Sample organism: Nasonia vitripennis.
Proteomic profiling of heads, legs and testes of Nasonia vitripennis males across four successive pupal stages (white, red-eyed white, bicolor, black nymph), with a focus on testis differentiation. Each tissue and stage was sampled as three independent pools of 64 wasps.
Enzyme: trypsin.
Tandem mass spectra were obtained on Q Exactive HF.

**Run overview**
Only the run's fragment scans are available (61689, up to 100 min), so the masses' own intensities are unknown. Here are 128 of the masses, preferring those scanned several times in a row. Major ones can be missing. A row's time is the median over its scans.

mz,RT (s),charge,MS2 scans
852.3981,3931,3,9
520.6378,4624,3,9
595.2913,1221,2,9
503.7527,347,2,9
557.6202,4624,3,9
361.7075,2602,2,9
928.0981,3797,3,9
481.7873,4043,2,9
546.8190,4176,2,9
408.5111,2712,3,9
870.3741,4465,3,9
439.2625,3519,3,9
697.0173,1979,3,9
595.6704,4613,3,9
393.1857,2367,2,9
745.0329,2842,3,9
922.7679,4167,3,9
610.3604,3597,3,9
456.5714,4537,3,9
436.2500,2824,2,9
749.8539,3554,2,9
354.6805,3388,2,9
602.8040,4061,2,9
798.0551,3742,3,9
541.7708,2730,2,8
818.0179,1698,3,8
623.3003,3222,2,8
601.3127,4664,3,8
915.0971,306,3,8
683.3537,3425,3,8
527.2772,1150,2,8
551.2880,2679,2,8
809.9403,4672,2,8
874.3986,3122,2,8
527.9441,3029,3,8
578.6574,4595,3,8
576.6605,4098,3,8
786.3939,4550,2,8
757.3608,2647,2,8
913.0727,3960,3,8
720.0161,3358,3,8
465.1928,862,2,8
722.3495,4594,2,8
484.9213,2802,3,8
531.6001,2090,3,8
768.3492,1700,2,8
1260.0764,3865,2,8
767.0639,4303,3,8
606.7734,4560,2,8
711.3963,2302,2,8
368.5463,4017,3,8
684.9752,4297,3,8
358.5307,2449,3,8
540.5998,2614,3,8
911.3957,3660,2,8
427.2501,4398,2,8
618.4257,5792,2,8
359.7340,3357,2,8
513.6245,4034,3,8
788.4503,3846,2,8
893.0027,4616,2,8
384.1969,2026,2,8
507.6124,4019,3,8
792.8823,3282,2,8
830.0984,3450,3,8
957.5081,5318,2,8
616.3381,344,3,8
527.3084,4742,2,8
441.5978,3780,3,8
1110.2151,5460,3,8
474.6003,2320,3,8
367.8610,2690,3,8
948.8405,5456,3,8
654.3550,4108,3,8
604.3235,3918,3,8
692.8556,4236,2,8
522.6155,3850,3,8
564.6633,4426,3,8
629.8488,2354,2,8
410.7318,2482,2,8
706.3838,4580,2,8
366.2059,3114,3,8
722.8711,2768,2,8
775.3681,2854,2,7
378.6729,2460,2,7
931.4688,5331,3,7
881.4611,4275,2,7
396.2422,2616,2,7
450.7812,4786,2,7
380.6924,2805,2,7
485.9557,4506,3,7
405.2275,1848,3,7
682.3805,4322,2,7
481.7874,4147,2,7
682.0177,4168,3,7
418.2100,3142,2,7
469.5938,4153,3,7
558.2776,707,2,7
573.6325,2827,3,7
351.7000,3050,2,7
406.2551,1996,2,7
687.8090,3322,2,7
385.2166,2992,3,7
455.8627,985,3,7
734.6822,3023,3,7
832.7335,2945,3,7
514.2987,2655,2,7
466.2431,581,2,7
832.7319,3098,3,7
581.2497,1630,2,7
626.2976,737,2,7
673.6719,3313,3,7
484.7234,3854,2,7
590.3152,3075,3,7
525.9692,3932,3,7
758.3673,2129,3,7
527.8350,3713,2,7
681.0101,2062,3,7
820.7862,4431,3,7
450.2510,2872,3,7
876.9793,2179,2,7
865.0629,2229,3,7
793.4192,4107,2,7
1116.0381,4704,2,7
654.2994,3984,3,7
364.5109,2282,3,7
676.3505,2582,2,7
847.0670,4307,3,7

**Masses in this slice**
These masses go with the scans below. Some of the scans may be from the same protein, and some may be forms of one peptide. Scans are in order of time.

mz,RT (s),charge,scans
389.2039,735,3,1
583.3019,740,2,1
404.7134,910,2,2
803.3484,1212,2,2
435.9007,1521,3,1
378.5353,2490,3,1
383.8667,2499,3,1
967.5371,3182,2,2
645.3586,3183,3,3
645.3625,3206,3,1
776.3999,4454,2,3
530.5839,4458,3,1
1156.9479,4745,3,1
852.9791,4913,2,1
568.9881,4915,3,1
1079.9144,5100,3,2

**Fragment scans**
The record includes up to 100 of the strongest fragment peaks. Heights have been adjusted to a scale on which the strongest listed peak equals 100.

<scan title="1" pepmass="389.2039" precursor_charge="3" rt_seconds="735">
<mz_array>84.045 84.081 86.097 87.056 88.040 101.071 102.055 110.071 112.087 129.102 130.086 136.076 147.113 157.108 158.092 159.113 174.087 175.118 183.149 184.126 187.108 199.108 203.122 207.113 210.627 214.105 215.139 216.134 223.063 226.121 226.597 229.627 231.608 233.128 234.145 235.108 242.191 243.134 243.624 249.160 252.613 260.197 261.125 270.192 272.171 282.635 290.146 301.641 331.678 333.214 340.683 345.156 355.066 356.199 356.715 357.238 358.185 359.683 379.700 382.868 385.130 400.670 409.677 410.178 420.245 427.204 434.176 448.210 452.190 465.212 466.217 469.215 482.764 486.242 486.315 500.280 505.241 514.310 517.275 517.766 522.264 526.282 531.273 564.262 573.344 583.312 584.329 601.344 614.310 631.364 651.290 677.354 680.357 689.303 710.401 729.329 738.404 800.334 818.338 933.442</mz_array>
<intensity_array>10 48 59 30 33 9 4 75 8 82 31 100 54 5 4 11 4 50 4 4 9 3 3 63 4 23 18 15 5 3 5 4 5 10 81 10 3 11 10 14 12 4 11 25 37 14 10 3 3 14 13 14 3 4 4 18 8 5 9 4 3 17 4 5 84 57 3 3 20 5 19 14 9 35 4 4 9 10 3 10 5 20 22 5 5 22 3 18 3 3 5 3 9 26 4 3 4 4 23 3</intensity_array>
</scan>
Assignments:
84.045  imm Q-NH3
84.081  imm K-NH3
87.056  a1
101.071  imm Q
112.087  imm R-NH3
129.102  y1-H2O
130.086  y1-NH3
136.076  imm Y
147.113  y1
174.087  a2
210.627  y4++
216.134  y2-H2O
234.145  y2
235.108  b4-NH3++
243.624  b4++
331.678  y6-H2O++
333.214  y3
340.683  y6++
358.185  b3
420.245  y4
469.215  b4-NH3
482.764  y8++
486.242  b4
517.275  y9-H2O++
517.766  y9-NH3++
526.282  y9++
583.312  y5
680.357  y6
729.329  b6-NH3
Best match: NSRQPYSVSK [confident, 99%]
Source protein: Large ribosomal subunit protein uL4 C-terminal domain-containing protein (100114585, A0A7M7G9F4)
Apparently also in the isolation window: RIPFSHHDR/3 at m/z 388.87, with y1 175.118, b2 270.192, y2 290.146, y3 427.204, b4 514.310, y4 564.262, b5 601.344, b6 738.404

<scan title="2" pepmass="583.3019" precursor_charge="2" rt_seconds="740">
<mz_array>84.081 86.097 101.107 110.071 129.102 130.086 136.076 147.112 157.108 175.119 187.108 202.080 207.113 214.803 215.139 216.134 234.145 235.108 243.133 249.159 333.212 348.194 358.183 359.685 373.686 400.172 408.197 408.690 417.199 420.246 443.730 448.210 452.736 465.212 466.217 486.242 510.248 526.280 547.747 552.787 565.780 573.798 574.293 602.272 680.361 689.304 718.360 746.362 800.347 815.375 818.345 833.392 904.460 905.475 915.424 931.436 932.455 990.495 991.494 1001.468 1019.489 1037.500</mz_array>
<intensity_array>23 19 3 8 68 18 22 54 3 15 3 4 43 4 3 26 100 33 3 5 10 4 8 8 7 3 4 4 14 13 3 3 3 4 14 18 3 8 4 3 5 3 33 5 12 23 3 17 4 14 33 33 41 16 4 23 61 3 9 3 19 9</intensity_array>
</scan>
The same neutral mass as scan 1, in a different charge state and at about the same time. The peaks in common include that scan's b3, b4, y1, y2, y3, y4, y6 and y9++.
Assignments:
84.081  imm K-NH3
101.107  imm K
129.102  y1-H2O
130.086  y1-NH3
136.076  imm Y
147.112  y1
187.108  int SV
202.080  b2
216.134  y2-H2O
234.145  y2
333.212  y3
358.183  b3
373.686  b6++
408.197  b7-H2O++
417.199  b7++
420.246  y4
486.242  b4
510.248  b9++
526.280  y9++
574.293  parent-H2O++
680.361  y6
718.360  a6
746.362  b6
815.375  b7-H2O
833.392  b7
904.460  a8
915.424  b8-NH3
932.455  b8
991.494  a9
1019.489  b9
Best match: NSRQPYSVSK [confident, 99%]
Source protein: Large ribosomal subunit protein uL4 C-terminal domain-containing protein (100114585, A0A7M7G9F4)

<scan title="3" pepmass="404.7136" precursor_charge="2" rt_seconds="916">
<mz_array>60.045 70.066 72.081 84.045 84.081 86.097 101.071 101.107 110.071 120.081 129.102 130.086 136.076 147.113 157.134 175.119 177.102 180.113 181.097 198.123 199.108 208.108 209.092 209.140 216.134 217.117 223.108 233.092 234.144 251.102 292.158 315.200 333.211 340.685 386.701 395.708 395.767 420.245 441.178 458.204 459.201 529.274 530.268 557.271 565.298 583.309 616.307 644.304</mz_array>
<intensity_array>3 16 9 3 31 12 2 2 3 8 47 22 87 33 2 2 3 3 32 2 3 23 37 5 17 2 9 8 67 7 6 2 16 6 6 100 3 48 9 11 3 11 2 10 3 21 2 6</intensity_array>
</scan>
Compared with scan 2, the neutral mass is about 357.18 Da lighter. The peaks in common include that scan's y1, y2, y3 and y4.
Assignments:
60.045  imm S
70.066  imm P
72.081  imm V
84.045  imm Q-NH3
84.081  imm K-NH3
101.071  a1
101.107  imm K
129.102  y1-H2O
130.086  y1-NH3
136.076  imm Y
147.113  y1
198.123  a2
208.108  b2-H2O
209.092  b2-NH3
216.134  y2-H2O
217.117  y2-NH3
223.108  int YS-CO
233.092  int YS-H2O
234.144  y2
251.102  int YS
292.158  y5++
315.200  y3-H2O
333.211  y3
340.685  y6++
395.708  parent-H2O++
420.245  y4
458.204  b4-H2O
557.271  b5-H2O
565.298  y5-H2O
583.309  y5
644.304  b6-H2O
Best match: QPYSVSK [probable, 95%]
Source protein: Large ribosomal subunit protein uL4 C-terminal domain-containing protein (100114585, A0A7M7G9F4)

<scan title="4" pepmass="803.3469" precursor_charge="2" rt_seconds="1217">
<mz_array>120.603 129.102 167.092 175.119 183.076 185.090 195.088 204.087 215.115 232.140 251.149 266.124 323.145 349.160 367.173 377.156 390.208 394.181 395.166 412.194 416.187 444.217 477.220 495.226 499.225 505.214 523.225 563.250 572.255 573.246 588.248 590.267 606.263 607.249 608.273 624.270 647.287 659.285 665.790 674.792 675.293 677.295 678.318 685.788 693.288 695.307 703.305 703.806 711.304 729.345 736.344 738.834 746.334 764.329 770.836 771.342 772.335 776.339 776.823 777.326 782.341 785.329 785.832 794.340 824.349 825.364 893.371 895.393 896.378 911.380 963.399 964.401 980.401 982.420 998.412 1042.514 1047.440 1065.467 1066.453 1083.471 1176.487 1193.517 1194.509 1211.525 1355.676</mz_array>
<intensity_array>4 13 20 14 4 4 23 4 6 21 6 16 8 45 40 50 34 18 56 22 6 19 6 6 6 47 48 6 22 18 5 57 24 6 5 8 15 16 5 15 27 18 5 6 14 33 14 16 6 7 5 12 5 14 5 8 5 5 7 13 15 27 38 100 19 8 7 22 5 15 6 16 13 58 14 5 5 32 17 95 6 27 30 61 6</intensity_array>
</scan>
Assignments:
167.092  int GH-CO
175.119  y1
183.076  b2-H2O
195.088  int GH
215.115  y2-NH3
232.140  y2
266.124  int HQ
323.145  int GHQ
367.173  a4
377.156  b4-H2O
390.208  y4
394.181  int AGHQ
395.166  b4
495.226  a5
505.214  b5-H2O
523.225  b5
590.267  y5-H2O
606.263  y11++
607.249  b6-NH3
608.273  y5
624.270  b6
665.790  y12-H2O++
674.792  y12++
677.295  y6-H2O
693.288  b7-H2O
695.307  y6
703.305  y13++
703.806  y13++ 13C
711.304  b7
764.329  b8-H2O
782.341  b8
794.340  parent-H2O++
824.349  y7
893.371  b9-H2O
895.393  y8
911.380  b9
964.401  y9-H2O
980.401  b10-H2O
982.420  y9
998.412  b10
1065.467  y10-H2O
1083.471  y10
1193.517  y11-H2O
1194.509  y11-NH3
1211.525  y11
Best match: EAGHQTSAESW(diox)GTGR [probable, 90%]
Source protein: Large ribosomal subunit protein uL4 C-terminal domain-containing protein (100114585, A0A7M7G9F4)

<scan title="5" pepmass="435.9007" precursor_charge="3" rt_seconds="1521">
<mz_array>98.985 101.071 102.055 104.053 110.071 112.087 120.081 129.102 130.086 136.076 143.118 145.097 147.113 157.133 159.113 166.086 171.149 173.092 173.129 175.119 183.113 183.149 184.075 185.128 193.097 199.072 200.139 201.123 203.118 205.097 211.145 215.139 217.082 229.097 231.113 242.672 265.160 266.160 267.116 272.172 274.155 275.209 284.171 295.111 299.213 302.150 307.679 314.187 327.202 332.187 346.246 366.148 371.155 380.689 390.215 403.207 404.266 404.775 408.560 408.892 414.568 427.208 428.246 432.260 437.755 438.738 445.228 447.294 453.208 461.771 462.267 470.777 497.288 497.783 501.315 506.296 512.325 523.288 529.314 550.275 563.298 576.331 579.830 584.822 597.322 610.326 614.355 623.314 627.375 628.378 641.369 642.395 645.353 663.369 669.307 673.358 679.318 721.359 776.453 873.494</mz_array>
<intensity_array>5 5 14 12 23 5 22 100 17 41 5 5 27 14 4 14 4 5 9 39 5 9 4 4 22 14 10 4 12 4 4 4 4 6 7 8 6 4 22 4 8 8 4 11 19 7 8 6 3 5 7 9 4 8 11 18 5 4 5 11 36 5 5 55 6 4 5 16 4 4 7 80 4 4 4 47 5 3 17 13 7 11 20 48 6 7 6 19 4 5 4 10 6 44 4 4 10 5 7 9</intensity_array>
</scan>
Assignments:
104.053  imm M
112.087  imm R-NH3
120.081  imm F
175.119  y1
231.113  b2-CH4SO
267.116  a2
295.111  b2
302.150  b3-CH4SO
307.679  y4++
314.187  y7+++
327.202  int PTK
366.148  b3
414.568  parent-CH4SO+++
461.771  y7-H2O++
462.267  y7-NH3++
470.777  y7++
497.288  y8-H2O++
497.783  y8-NH3++
506.296  y8++
579.830  y9++
597.322  y4-NH3
614.355  y4
Best match: M(ox)FAPTKPWRR [confident, 99%]
Source protein: Large ribosomal subunit protein uL4 C-terminal domain-containing protein (100114585, A0A7M7G9F4)
Apparently also in the isolation window: KFGVPLSETAKK/3 at m/z 435.59, with y1 147.113, y2 275.209, y3 346.246, b4 432.260, y4 447.294, b5 529.314, y5 576.331, b6 642.395, y6 663.369, y7 776.453

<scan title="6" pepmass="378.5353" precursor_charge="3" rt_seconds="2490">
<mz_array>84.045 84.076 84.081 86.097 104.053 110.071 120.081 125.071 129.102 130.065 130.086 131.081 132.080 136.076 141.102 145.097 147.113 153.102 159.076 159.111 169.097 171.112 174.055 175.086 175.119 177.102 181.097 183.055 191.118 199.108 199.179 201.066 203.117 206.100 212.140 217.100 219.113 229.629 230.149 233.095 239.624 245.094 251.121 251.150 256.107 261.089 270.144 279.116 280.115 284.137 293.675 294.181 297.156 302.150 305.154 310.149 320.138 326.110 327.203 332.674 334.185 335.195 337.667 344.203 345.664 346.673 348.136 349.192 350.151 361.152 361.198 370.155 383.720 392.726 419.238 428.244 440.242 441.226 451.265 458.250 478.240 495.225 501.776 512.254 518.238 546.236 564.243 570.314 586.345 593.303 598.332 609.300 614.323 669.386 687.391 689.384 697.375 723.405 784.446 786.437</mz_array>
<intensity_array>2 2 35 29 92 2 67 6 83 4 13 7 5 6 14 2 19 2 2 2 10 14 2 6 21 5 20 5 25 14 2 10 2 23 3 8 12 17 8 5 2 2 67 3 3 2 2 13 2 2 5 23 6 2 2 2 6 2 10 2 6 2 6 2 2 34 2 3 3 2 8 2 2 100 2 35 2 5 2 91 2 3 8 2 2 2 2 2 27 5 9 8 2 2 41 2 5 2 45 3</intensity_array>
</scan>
Assignments:
84.081  imm K-NH3
104.053  imm M
120.081  imm F
141.102  int AP-CO
169.097  int AP
171.112  int PT-CO
175.119  y1
181.097  int PT-H2O
191.118  int FA-CO
199.108  int PT
212.140  int TK-H2O
219.113  int FA
229.629  y3++
230.149  int TK
251.121  a2
270.144  int APT
279.116  b2
284.137  int PW
293.675  y4++
327.203  int PTK
335.195  y5-H2O++
344.203  y5++
350.151  b3
361.198  y2
383.720  y6-H2O++
392.726  y6++
419.238  y7-H2O++
428.244  y7++
440.242  y3-H2O
441.226  y3-NH3
458.250  y3
501.776  y8++
586.345  y4
669.386  y5-H2O
687.391  y5
784.446  y6
Best match: MFAPTKPWR [confident, 99%]
Source protein: Large ribosomal subunit protein uL4 C-terminal domain-containing protein (100114585, A0A7M7G9F4)

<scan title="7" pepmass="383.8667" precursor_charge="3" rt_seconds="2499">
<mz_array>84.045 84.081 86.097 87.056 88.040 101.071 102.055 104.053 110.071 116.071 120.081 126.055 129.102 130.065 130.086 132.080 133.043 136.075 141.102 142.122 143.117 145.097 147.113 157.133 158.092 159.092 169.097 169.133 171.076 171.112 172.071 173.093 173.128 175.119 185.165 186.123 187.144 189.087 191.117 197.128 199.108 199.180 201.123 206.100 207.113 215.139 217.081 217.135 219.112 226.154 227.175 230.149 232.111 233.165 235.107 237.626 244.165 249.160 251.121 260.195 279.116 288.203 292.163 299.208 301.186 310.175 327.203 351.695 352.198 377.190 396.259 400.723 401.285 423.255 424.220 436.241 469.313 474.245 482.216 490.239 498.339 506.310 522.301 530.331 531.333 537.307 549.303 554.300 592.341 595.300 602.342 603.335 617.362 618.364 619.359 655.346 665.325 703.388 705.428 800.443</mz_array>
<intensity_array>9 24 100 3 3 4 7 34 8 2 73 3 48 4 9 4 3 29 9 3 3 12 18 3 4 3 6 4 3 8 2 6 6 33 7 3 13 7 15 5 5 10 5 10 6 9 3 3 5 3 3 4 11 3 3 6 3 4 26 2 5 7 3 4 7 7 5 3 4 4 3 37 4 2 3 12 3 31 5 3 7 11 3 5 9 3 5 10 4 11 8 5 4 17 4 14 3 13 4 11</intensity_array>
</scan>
Relative to scan 6, this peptide measures about 15.99 Da heavier. The peaks in common include that scan's b2 and y1. Shifted by that mass, divided by the ion's charge: that scan's y2 to 377.190, y3 to 474.245, y3++ to 237.626, y4 to 602.342, y5 to 703.388.
Assignments:
84.081  imm K-NH3
104.053  imm M
120.081  imm F
158.092  y1-NH3
159.092  imm W
175.119  y1
237.626  y3++
251.121  a2
279.116  b2
327.203  int PTK
352.198  y5++
377.190  y2
400.723  y6++
436.241  y7++
474.245  y3
602.342  y4
703.388  y5
800.443  y6
Best match: MFAPTKPW(ox)R [likely, 75%]
Source protein: Large ribosomal subunit protein uL4 C-terminal domain-containing protein (100114585, A0A7M7G9F4), if the peptide is right

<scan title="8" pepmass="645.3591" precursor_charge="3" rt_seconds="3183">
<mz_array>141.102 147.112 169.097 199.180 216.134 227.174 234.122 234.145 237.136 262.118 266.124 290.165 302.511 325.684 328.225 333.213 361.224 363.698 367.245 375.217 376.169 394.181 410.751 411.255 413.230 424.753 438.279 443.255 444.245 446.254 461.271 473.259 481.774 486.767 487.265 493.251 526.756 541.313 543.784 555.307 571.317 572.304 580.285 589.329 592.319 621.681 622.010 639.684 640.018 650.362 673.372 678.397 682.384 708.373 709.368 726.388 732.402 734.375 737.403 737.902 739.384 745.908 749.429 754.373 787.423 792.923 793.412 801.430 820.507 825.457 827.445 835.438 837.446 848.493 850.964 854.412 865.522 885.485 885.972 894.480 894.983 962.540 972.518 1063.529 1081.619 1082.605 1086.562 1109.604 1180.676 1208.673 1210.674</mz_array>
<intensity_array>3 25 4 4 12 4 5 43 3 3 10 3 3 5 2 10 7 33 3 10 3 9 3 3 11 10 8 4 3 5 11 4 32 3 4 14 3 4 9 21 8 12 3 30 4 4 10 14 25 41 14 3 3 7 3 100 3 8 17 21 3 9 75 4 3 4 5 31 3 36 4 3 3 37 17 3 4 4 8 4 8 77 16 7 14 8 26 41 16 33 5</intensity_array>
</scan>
Assignments:
141.102  a2
147.112  y1
169.097  b2
216.134  y2-H2O
234.122  int NF-CO
234.145  y2
237.136  int VH
262.118  int NF
266.124  int HQ
325.684  b6++
333.213  y3
363.698  y6++
367.245  int PIR
375.217  b7++
394.181  int HQQ
413.230  y7++
424.753  b8++
438.279  b4
443.255  y4-H2O
444.245  y4-NH3
461.271  y4
473.259  b9-NH3++
481.774  b9++
486.767  y8++
493.251  int VHQQ
543.784  y9++
555.307  b10++
571.317  y5-H2O
572.304  y5-NH3
589.329  y5
621.681  y16+++
639.684  parent-NH3+++
640.018  parent-NH3+++ 13C
650.362  b6
673.372  b12++
678.397  int PIRPDV
708.373  y6-H2O
709.368  y6-NH3
726.388  y6
732.402  b7-NH3
737.403  b13++
737.902  b13++ 13C
749.429  b7
792.923  b14-NH3++
801.430  b14++
820.507  a8
825.457  y7
848.493  b8
850.964  b15++
885.972  b16-NH3++
894.480  b16++
894.983  b16++ 13C
962.540  b9
972.518  y8
1081.619  a10
1086.562  y9
1109.604  b10
1180.676  a11
1208.673  b11
Best match: APIRPDVVNFVHQQVSK [confident, 99%]
Source protein: Large ribosomal subunit protein uL4 C-terminal domain-containing protein (100114585, A0A7M7G9F4)

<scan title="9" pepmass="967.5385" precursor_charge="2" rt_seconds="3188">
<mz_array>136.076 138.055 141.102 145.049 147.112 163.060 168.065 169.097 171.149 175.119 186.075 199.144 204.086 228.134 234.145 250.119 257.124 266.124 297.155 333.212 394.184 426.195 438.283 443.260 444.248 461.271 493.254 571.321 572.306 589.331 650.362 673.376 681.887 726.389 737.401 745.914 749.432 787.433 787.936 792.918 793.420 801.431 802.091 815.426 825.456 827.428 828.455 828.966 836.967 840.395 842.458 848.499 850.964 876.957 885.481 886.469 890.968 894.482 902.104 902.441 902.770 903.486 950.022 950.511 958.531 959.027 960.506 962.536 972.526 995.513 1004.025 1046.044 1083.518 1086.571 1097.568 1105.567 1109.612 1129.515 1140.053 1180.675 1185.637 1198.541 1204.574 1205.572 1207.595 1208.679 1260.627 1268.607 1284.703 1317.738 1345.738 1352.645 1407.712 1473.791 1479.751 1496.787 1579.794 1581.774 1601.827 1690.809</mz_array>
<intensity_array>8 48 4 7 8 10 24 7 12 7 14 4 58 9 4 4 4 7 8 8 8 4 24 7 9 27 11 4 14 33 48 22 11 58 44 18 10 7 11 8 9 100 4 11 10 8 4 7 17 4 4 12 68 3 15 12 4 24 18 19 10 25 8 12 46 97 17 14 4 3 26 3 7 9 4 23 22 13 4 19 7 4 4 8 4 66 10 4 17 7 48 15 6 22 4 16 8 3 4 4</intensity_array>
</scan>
The same neutral mass as scan 8, at another charge and at about the same time. The peaks in common include scan 8's y2, y3, y4, y5, y6, y7, y8 and y9.
Assignments:
141.102  a2
147.112  y1
169.097  b2
171.149  int VV-CO
199.144  int VV
228.134  int QV
234.145  y2
257.124  int QQ
266.124  int HQ
333.212  y3
394.184  int HQQ
438.283  b4
443.260  y4-H2O
444.248  y4-NH3
461.271  y4
493.254  int VHQQ
571.321  y5-H2O
572.306  y5-NH3
589.331  y5
650.362  b6
673.376  b12++
726.389  y6
737.401  b13++
749.432  b7
792.918  b14-NH3++
793.420  b14-NH3++ 13C
801.431  b14++
825.456  y7
842.458  b15-NH3++
848.499  b8
850.964  b15++
885.481  b16-H2O++
894.482  b16++
958.531  parent-H2O++
959.027  parent-NH3++
962.536  b9
972.526  y8
1086.571  y9
1109.612  b10
1185.637  y10
1208.679  b11
1284.703  y11
1317.738  a12
1345.738  b12
1473.791  b13
1479.751  y13-NH3
1496.787  y13
Best match: APIRPDVVNFVHQQVSK [confident, 99%]
Source protein: Large ribosomal subunit protein uL4 C-terminal domain-containing protein (100114585, A0A7M7G9F4)

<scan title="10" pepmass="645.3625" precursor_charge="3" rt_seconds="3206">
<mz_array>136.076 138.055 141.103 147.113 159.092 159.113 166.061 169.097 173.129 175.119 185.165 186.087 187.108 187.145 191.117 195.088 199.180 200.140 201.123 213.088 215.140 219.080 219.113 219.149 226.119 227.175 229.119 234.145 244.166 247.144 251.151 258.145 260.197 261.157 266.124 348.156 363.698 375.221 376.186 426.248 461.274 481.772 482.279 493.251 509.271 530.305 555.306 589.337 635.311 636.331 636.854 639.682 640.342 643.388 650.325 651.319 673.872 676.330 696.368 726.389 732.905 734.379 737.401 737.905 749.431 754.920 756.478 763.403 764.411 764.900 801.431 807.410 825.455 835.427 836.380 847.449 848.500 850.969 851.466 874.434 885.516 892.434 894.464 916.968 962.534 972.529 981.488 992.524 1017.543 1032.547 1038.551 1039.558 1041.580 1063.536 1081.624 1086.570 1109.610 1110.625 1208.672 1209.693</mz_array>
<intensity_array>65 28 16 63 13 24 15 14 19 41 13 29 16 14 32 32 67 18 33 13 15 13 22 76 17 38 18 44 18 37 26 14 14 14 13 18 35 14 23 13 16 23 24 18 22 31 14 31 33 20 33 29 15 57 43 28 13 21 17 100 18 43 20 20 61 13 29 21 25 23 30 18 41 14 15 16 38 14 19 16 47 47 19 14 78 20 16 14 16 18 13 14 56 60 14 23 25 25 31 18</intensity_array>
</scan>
The same neutral mass as scan 9, in a different charge state and at about the same time. The peaks in common include scan 9's y1, y2, y4, y5, y6, y7, y8 and y9.
Assignments:
141.103  a2
147.113  y1
169.097  b2
234.145  y2
363.698  y6++
375.221  b7++
461.274  y4
481.772  b9++
493.251  int VHQQ
555.306  b10++
589.337  y5
639.682  parent-NH3+++
726.389  y6
737.401  b13++
737.905  b13++ 13C
749.431  b7
801.431  b14++
825.455  y7
848.500  b8
850.969  b15++
851.466  b15++ 13C
962.534  b9
972.529  y8
1086.570  y9
1109.610  b10
1208.672  b11
Best match: APIRPDVVNFVHQQVSK [probable, 90%]
Source protein: Large ribosomal subunit protein uL4 C-terminal domain-containing protein (100114585, A0A7M7G9F4)

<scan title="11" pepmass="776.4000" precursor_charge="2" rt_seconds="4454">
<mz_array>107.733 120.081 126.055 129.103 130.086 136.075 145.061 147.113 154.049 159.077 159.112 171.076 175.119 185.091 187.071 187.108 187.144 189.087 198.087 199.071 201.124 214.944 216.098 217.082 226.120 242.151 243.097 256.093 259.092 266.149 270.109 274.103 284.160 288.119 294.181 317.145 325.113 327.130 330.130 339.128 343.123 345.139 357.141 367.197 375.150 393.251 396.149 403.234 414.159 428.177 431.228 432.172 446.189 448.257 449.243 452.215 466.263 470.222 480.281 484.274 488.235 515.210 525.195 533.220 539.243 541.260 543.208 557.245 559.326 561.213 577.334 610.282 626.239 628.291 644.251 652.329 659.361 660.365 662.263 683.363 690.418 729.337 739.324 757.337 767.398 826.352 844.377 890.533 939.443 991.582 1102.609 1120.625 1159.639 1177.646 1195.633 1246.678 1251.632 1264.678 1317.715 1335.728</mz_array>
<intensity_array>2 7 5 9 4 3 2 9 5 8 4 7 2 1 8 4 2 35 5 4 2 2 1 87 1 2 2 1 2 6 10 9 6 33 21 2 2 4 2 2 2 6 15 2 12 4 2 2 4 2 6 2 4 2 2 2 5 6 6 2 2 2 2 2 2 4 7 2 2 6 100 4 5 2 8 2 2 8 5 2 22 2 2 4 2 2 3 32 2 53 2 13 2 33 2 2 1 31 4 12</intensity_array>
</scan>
Assignments:
120.081  imm F
129.103  y1-H2O
130.086  y1-NH3
145.061  int SG
147.113  y1
159.077  int AS
159.112  int SV-CO
185.091  int PS
187.071  int GE
187.108  int SV
189.087  a2
198.087  int ASG-H2O
199.071  b2-H2O
201.124  int IS
216.098  int ASG
217.082  b2
256.093  int SGE-H2O
266.149  int PSV-H2O
270.109  b3-H2O
274.103  int SGE
284.160  int PSV
288.119  b3
294.181  y2
345.139  int EASG
357.141  b4-H2O
375.150  b4
393.251  y3
414.159  b5-H2O
431.228  int PSVF
432.172  b5
480.281  y4
533.220  a6
543.208  b6-H2O
559.326  y5-H2O
561.213  b6
577.334  y5
644.251  b7-H2O
659.361  y13-H2O++
662.263  b7
690.418  y6
757.337  b8-H2O
767.398  parent-H2O++
890.533  y8
991.582  y9
1102.609  y10-H2O
1120.625  y10
1159.639  y11-H2O
1177.646  y11
1246.678  y12-H2O
1264.678  y12
1317.715  y13-H2O
Best match: SEASGETISLPSVFK [confident, 99%]
Source protein: Large ribosomal subunit protein uL4 C-terminal domain-containing protein (100114585, A0A7M7G9F4)

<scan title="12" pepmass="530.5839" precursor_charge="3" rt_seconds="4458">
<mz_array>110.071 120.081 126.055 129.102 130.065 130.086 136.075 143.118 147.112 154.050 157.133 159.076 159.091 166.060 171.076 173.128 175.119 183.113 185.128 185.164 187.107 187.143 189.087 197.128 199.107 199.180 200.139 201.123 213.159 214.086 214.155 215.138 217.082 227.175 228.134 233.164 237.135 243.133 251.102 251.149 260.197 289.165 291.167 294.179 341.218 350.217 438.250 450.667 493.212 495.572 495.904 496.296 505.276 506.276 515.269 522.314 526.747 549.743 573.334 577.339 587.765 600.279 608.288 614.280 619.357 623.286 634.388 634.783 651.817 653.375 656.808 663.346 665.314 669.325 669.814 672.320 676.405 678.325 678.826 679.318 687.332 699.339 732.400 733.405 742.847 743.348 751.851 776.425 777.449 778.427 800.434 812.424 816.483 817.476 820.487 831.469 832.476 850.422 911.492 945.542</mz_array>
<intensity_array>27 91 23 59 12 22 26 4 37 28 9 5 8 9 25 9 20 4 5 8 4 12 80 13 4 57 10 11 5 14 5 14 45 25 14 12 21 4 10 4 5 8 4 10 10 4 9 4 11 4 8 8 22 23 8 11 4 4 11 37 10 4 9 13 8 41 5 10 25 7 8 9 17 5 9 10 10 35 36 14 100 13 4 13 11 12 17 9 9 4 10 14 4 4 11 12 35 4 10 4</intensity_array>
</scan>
Compared with scan 11, this peptide measures about 37.94 Da heavier. Recurring here: that scan's b2, y1, y2 and y5.
Assignments:
120.081  imm F
129.102  y1-H2O
130.086  y1-NH3
147.112  y1
189.087  a2
197.128  y3++
217.082  b2
289.165  y5++
294.179  y2
496.296  y9++
577.339  y5
651.817  y12++
678.325  y13-H2O++
678.826  y13-NH3++
687.332  y13++
742.847  y14-H2O++
743.348  y14-NH3++
751.851  y14++
777.449  y7
Best match: SEASGETISLPSVFK with a calcium ion in place of two protons (+37.947 Da) (unlocalised) [probable, 90%]
Source protein: Large ribosomal subunit protein uL4 C-terminal domain-containing protein (100114585, A0A7M7G9F4)

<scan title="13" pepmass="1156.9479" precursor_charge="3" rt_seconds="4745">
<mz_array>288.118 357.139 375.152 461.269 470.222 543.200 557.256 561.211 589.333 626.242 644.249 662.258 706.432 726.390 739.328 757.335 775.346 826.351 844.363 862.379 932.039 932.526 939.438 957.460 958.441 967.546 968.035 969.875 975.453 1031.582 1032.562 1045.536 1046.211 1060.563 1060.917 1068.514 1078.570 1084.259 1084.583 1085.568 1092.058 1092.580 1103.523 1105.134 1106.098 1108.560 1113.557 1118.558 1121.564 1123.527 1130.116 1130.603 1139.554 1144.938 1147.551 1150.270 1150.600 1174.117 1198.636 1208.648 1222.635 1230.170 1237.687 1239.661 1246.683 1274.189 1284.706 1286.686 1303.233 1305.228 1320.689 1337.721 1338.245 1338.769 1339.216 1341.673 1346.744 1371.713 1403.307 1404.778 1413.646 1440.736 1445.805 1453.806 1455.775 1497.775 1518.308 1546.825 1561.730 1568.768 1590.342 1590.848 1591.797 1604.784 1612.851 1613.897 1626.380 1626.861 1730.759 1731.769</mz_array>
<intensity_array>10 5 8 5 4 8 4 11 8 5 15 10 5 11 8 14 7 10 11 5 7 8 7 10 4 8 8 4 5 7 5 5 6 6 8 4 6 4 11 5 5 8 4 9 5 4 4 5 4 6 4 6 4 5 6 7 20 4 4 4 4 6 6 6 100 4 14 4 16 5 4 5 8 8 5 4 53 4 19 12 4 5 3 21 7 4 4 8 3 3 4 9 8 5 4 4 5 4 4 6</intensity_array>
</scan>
Assignments:
288.118  b3
357.139  b4-H2O
375.152  b4
461.269  y4
543.200  b6-H2O
561.211  b6
589.333  y5
644.249  b7-H2O
662.258  b7
726.390  y6
757.335  b8-H2O
775.346  b8
844.363  b9-H2O
862.379  b9
957.460  b10-H2O
967.546  y17++
975.453  b10
1031.582  y18++
1084.259  y30+++
1084.583  y30+++ 13C
1092.058  b21++
1105.134  y19++
1150.270  parent-H2O+++
1150.600  parent-NH3+++
1237.687  y22-H2O++
1239.661  b24-NH3++
1246.683  y22++
1284.706  y11
1303.233  y23++
1337.721  y24-H2O++
1338.245  y24-NH3++
1346.744  y24++
1403.307  y25++
1453.806  y26++
1518.308  y27++
1546.825  y28++
1590.342  y29++
1590.848  y29++ 13C
Best match: SEASGETISLPSVFKAPIRPDVVNFVHQQVSK picked at isotope +2 [probable, 90%]
Source protein: Large ribosomal subunit protein uL4 C-terminal domain-containing protein (100114585, A0A7M7G9F4)

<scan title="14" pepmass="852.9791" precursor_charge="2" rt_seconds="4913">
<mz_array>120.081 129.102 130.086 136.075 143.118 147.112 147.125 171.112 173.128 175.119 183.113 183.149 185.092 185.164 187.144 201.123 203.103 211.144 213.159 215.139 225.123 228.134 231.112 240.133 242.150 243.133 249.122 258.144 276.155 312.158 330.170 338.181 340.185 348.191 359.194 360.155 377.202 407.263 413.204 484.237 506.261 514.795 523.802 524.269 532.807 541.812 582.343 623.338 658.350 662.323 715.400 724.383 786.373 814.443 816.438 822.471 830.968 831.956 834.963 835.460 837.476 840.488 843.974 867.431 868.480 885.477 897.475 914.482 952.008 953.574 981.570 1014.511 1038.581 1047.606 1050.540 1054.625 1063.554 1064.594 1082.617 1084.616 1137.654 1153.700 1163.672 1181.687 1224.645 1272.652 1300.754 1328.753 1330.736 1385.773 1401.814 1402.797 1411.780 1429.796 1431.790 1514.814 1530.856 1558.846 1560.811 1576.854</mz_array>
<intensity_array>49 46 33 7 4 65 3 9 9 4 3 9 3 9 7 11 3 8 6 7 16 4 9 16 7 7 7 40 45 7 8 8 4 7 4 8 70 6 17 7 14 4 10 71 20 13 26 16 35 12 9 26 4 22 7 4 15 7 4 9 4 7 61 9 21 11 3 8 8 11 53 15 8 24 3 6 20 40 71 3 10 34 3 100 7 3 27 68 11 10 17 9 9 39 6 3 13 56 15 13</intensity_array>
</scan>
Assignments:
120.081  imm F
129.102  y1-H2O
130.086  y1-NH3
147.112  y1
183.149  int PL-CO
211.144  int PL
215.139  a2
225.123  b2-H2O
231.112  int FT-H2O
243.133  b2
249.122  int FT
258.144  y2-H2O
276.155  y2
312.158  b3-H2O
348.191  int TVF
359.194  y3-H2O
377.202  y3
413.204  b4-H2O
484.237  b5-H2O
506.261  y4-H2O
524.269  y4
532.807  b10-H2O++
541.812  b10++
582.343  b11-H2O++
623.338  y5
658.350  b6
715.400  b13++
724.383  y6
837.476  y7
840.488  a8
843.974  parent-H2O++
868.480  b8
953.574  a9
981.570  b9
1047.606  y9
1054.625  a10
1082.617  b10
1163.672  b11-H2O
1181.687  b11
1300.754  a12
1328.753  b12
1401.814  a13
1411.780  b13-H2O
1429.796  b13
1530.856  a14
1558.846  b14
Best match: (ac)-SLSTARPLITVFTEK [confident, 99%]
Source protein: Large ribosomal subunit protein uL4 C-terminal domain-containing protein (100114585, A0A7M7G9F4)
Apparently also in the isolation window: SLHVSFDIDSLDPLEAPSTGTPVR/3 at m/z 851.77, with y1 175.119, b2 201.123, b3 338.181, b7 786.373, y8 814.443, y9 885.477, y10 1014.511

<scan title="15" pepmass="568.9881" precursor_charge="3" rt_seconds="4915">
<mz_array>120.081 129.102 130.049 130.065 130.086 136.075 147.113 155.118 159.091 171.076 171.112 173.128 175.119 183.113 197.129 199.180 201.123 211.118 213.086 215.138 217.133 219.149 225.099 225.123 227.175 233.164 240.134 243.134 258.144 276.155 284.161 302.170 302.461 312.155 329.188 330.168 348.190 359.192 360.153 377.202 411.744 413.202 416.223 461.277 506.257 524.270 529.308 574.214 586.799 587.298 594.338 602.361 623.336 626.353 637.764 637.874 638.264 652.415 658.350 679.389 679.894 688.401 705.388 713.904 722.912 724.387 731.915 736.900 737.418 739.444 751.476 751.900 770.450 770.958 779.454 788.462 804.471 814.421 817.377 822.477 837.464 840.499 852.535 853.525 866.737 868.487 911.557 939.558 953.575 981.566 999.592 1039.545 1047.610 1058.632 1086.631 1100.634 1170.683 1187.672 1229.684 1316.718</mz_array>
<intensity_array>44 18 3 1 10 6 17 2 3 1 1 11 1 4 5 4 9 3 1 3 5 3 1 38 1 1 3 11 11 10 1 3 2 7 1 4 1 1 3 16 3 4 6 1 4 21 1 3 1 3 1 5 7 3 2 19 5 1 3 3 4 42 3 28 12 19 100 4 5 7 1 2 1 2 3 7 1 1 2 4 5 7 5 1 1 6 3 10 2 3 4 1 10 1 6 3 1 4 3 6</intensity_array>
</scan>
Same neutral mass as scan 14, at another charge and at about the same time. The peaks in common include scan 14's y1, y2, y3, y4, y5, y6, y7 and y9.
Assignments:
120.081  imm F
129.102  y1-H2O
130.049  b1
130.086  y1-NH3
147.113  y1
173.128  int LS-CO
183.113  int LS-H2O
199.180  int LI-CO
201.123  int LS
215.138  a2
225.123  b2-H2O
227.175  int LI
243.134  b2
258.144  y2-H2O
276.155  y2
302.170  a3
312.155  b3-H2O
330.168  b3
348.190  int TVF
359.192  y3-H2O
377.202  y3
413.202  b4-H2O
416.223  int STAR
461.277  int ITVF
506.257  y4-H2O
524.270  y4
602.361  y10++
623.336  y5
637.874  y11++
658.350  b6
679.389  y12-H2O++
679.894  y12-H2O++ 13C
688.401  y12++
722.912  y13-H2O++
724.387  y6
731.915  y13++
779.454  y14-H2O++
788.462  y14++
837.464  y7
868.487  b8
953.575  a9
981.566  b9
1047.610  y9
Best match: (ac)-SLSTARPLITVFTEK [confident, 99%]
Source protein: Large ribosomal subunit protein uL4 C-terminal domain-containing protein (100114585, A0A7M7G9F4)

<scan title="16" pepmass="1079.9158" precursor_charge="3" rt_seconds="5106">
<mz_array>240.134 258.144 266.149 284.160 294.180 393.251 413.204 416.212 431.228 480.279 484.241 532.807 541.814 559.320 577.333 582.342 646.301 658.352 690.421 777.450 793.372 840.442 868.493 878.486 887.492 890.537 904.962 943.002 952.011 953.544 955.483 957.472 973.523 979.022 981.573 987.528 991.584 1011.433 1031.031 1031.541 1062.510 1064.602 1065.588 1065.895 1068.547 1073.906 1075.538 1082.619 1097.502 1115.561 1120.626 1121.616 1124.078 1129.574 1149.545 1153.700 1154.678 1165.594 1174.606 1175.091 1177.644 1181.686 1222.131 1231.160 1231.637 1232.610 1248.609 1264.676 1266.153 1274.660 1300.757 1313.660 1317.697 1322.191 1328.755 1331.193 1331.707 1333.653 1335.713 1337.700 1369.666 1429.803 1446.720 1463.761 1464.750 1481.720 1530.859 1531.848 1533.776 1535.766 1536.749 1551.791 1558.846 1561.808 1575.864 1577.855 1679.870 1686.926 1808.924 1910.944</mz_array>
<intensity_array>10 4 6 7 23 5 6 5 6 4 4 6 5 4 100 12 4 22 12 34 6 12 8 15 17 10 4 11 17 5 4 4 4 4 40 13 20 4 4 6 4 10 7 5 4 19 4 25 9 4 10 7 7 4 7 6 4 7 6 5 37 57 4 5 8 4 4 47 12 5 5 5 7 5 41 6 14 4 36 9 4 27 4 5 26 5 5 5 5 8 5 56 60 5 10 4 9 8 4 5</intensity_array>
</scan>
Compared with scan 14, the neutral mass is about 1532.78 Da heavier. Shared peaks include that scan's b8, b9, b10, b10++, b11, b12, b13 and b14. Shifted by that mass: scan 14's y1 to 1679.870 (y16 here), y2 to 1808.924 (y17 here).
Assignments:
240.134  int EK-H2O
258.144  int EK
266.149  int PSV-H2O
284.160  int PSV
294.180  y2
393.251  y3
413.204  b4-H2O
416.212  int KSEA
431.228  int PSVF
480.279  y4
484.241  b5-H2O
532.807  b10-H2O++
541.814  b10++
559.320  y5-H2O
577.333  y5
582.342  b11-H2O++
658.352  b6
690.421  y6
777.450  y7
840.442  y16++
868.493  b8
878.486  b16-H2O++
887.492  b16++
890.537  y8
904.962  y17++
943.002  b17-H2O++
952.011  b17++
955.483  y18++
979.022  b18-NH3++
981.573  b9
987.528  b18++
991.584  y9
1064.602  b10-H2O
1065.588  b10-NH3
1073.906  parent-H2O+++
1082.619  b10
1115.561  b21-NH3++
1120.626  y10
1124.078  b21++
1153.700  a11
1165.594  b22-H2O++
1174.606  b22++
1177.644  y11
1181.686  b11
1222.131  b23-H2O++
1264.676  y12
1266.153  b24-NH3++
1274.660  b24++
1300.757  a12
1317.697  y13-H2O
1322.191  b25-H2O++
1328.755  b12
1331.193  b25++
1335.713  y13
1429.803  b13
1463.761  b28-H2O++
1464.750  y14
1530.859  a14
1533.776  y15-H2O
1551.791  y15
1558.846  b14
1679.870  y16
1686.926  b15
1808.924  y17
Best match: (ac)-SLSTARPLITVFTEKSEASGETISLPSVFK [confident, 99%]
Source protein: Large ribosomal subunit protein uL4 C-terminal domain-containing protein (100114585, A0A7M7G9F4)

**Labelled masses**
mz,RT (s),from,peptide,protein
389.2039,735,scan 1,NSRQPYSVSK,Large ribosomal subunit protein uL4 C-terminal domain-containing protein (A0A7M7G9F4)
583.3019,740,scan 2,NSRQPYSVSK,Large ribosomal subunit protein uL4 C-terminal domain-containing protein (A0A7M7G9F4)
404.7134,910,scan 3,QPYSVSK,Large ribosomal subunit protein uL4 C-terminal domain-containing protein (A0A7M7G9F4)
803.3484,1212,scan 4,EAGHQTSAESW(diox)GTGR,Large ribosomal subunit protein uL4 C-terminal domain-containing protein (A0A7M7G9F4)
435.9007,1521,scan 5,M(ox)FAPTKPWRR,Large ribosomal subunit protein uL4 C-terminal domain-containing protein (A0A7M7G9F4)
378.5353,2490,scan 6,MFAPTKPWR,Large ribosomal subunit protein uL4 C-terminal domain-containing protein (A0A7M7G9F4)
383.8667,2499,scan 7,MFAPTKPW(ox)R (uncertain),"Large ribosomal subunit protein uL4 C-terminal domain-containing protein (A0A7M7G9F4), if the peptide is right"
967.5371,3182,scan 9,APIRPDVVNFVHQQVSK,Large ribosomal subunit protein uL4 C-terminal domain-containing protein (A0A7M7G9F4)
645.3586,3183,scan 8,APIRPDVVNFVHQQVSK,Large ribosomal subunit protein uL4 C-terminal domain-containing protein (A0A7M7G9F4)
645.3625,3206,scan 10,APIRPDVVNFVHQQVSK,Large ribosomal subunit protein uL4 C-terminal domain-containing protein (A0A7M7G9F4)
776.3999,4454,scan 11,SEASGETISLPSVFK,Large ribosomal subunit protein uL4 C-terminal domain-containing protein (A0A7M7G9F4)
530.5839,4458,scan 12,"SEASGETISLPSVFK, carrying a calcium ion in place of two protons (+37.947 Da) at an undetermined site",Large ribosomal subunit protein uL4 C-terminal domain-containing protein (A0A7M7G9F4)
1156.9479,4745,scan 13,SEASGETISLPSVFKAPIRPDVVNFVHQQVSK picked at isotope +2,Large ribosomal subunit protein uL4 C-terminal domain-containing protein (A0A7M7G9F4)
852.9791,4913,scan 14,(ac)-SLSTARPLITVFTEK,Large ribosomal subunit protein uL4 C-terminal domain-containing protein (A0A7M7G9F4)
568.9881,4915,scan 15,(ac)-SLSTARPLITVFTEK,Large ribosomal subunit protein uL4 C-terminal domain-containing protein (A0A7M7G9F4)
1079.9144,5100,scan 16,(ac)-SLSTARPLITVFTEKSEASGETISLPSVFK,Large ribosomal subunit protein uL4 C-terminal domain-containing protein (A0A7M7G9F4)

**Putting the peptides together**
- Scans 1, 2, 3, 4, 5, 6, 8, 9, 10, 11, 12, 13, 14, 15 and 16: 10 peptides of Large ribosomal subunit protein uL4 C-terminal domain-containing protein (100114585, A0A7M7G9F4). These scans cover residues 2-73 and 103-112 of its 431 residues. Scan 7 may belong here too.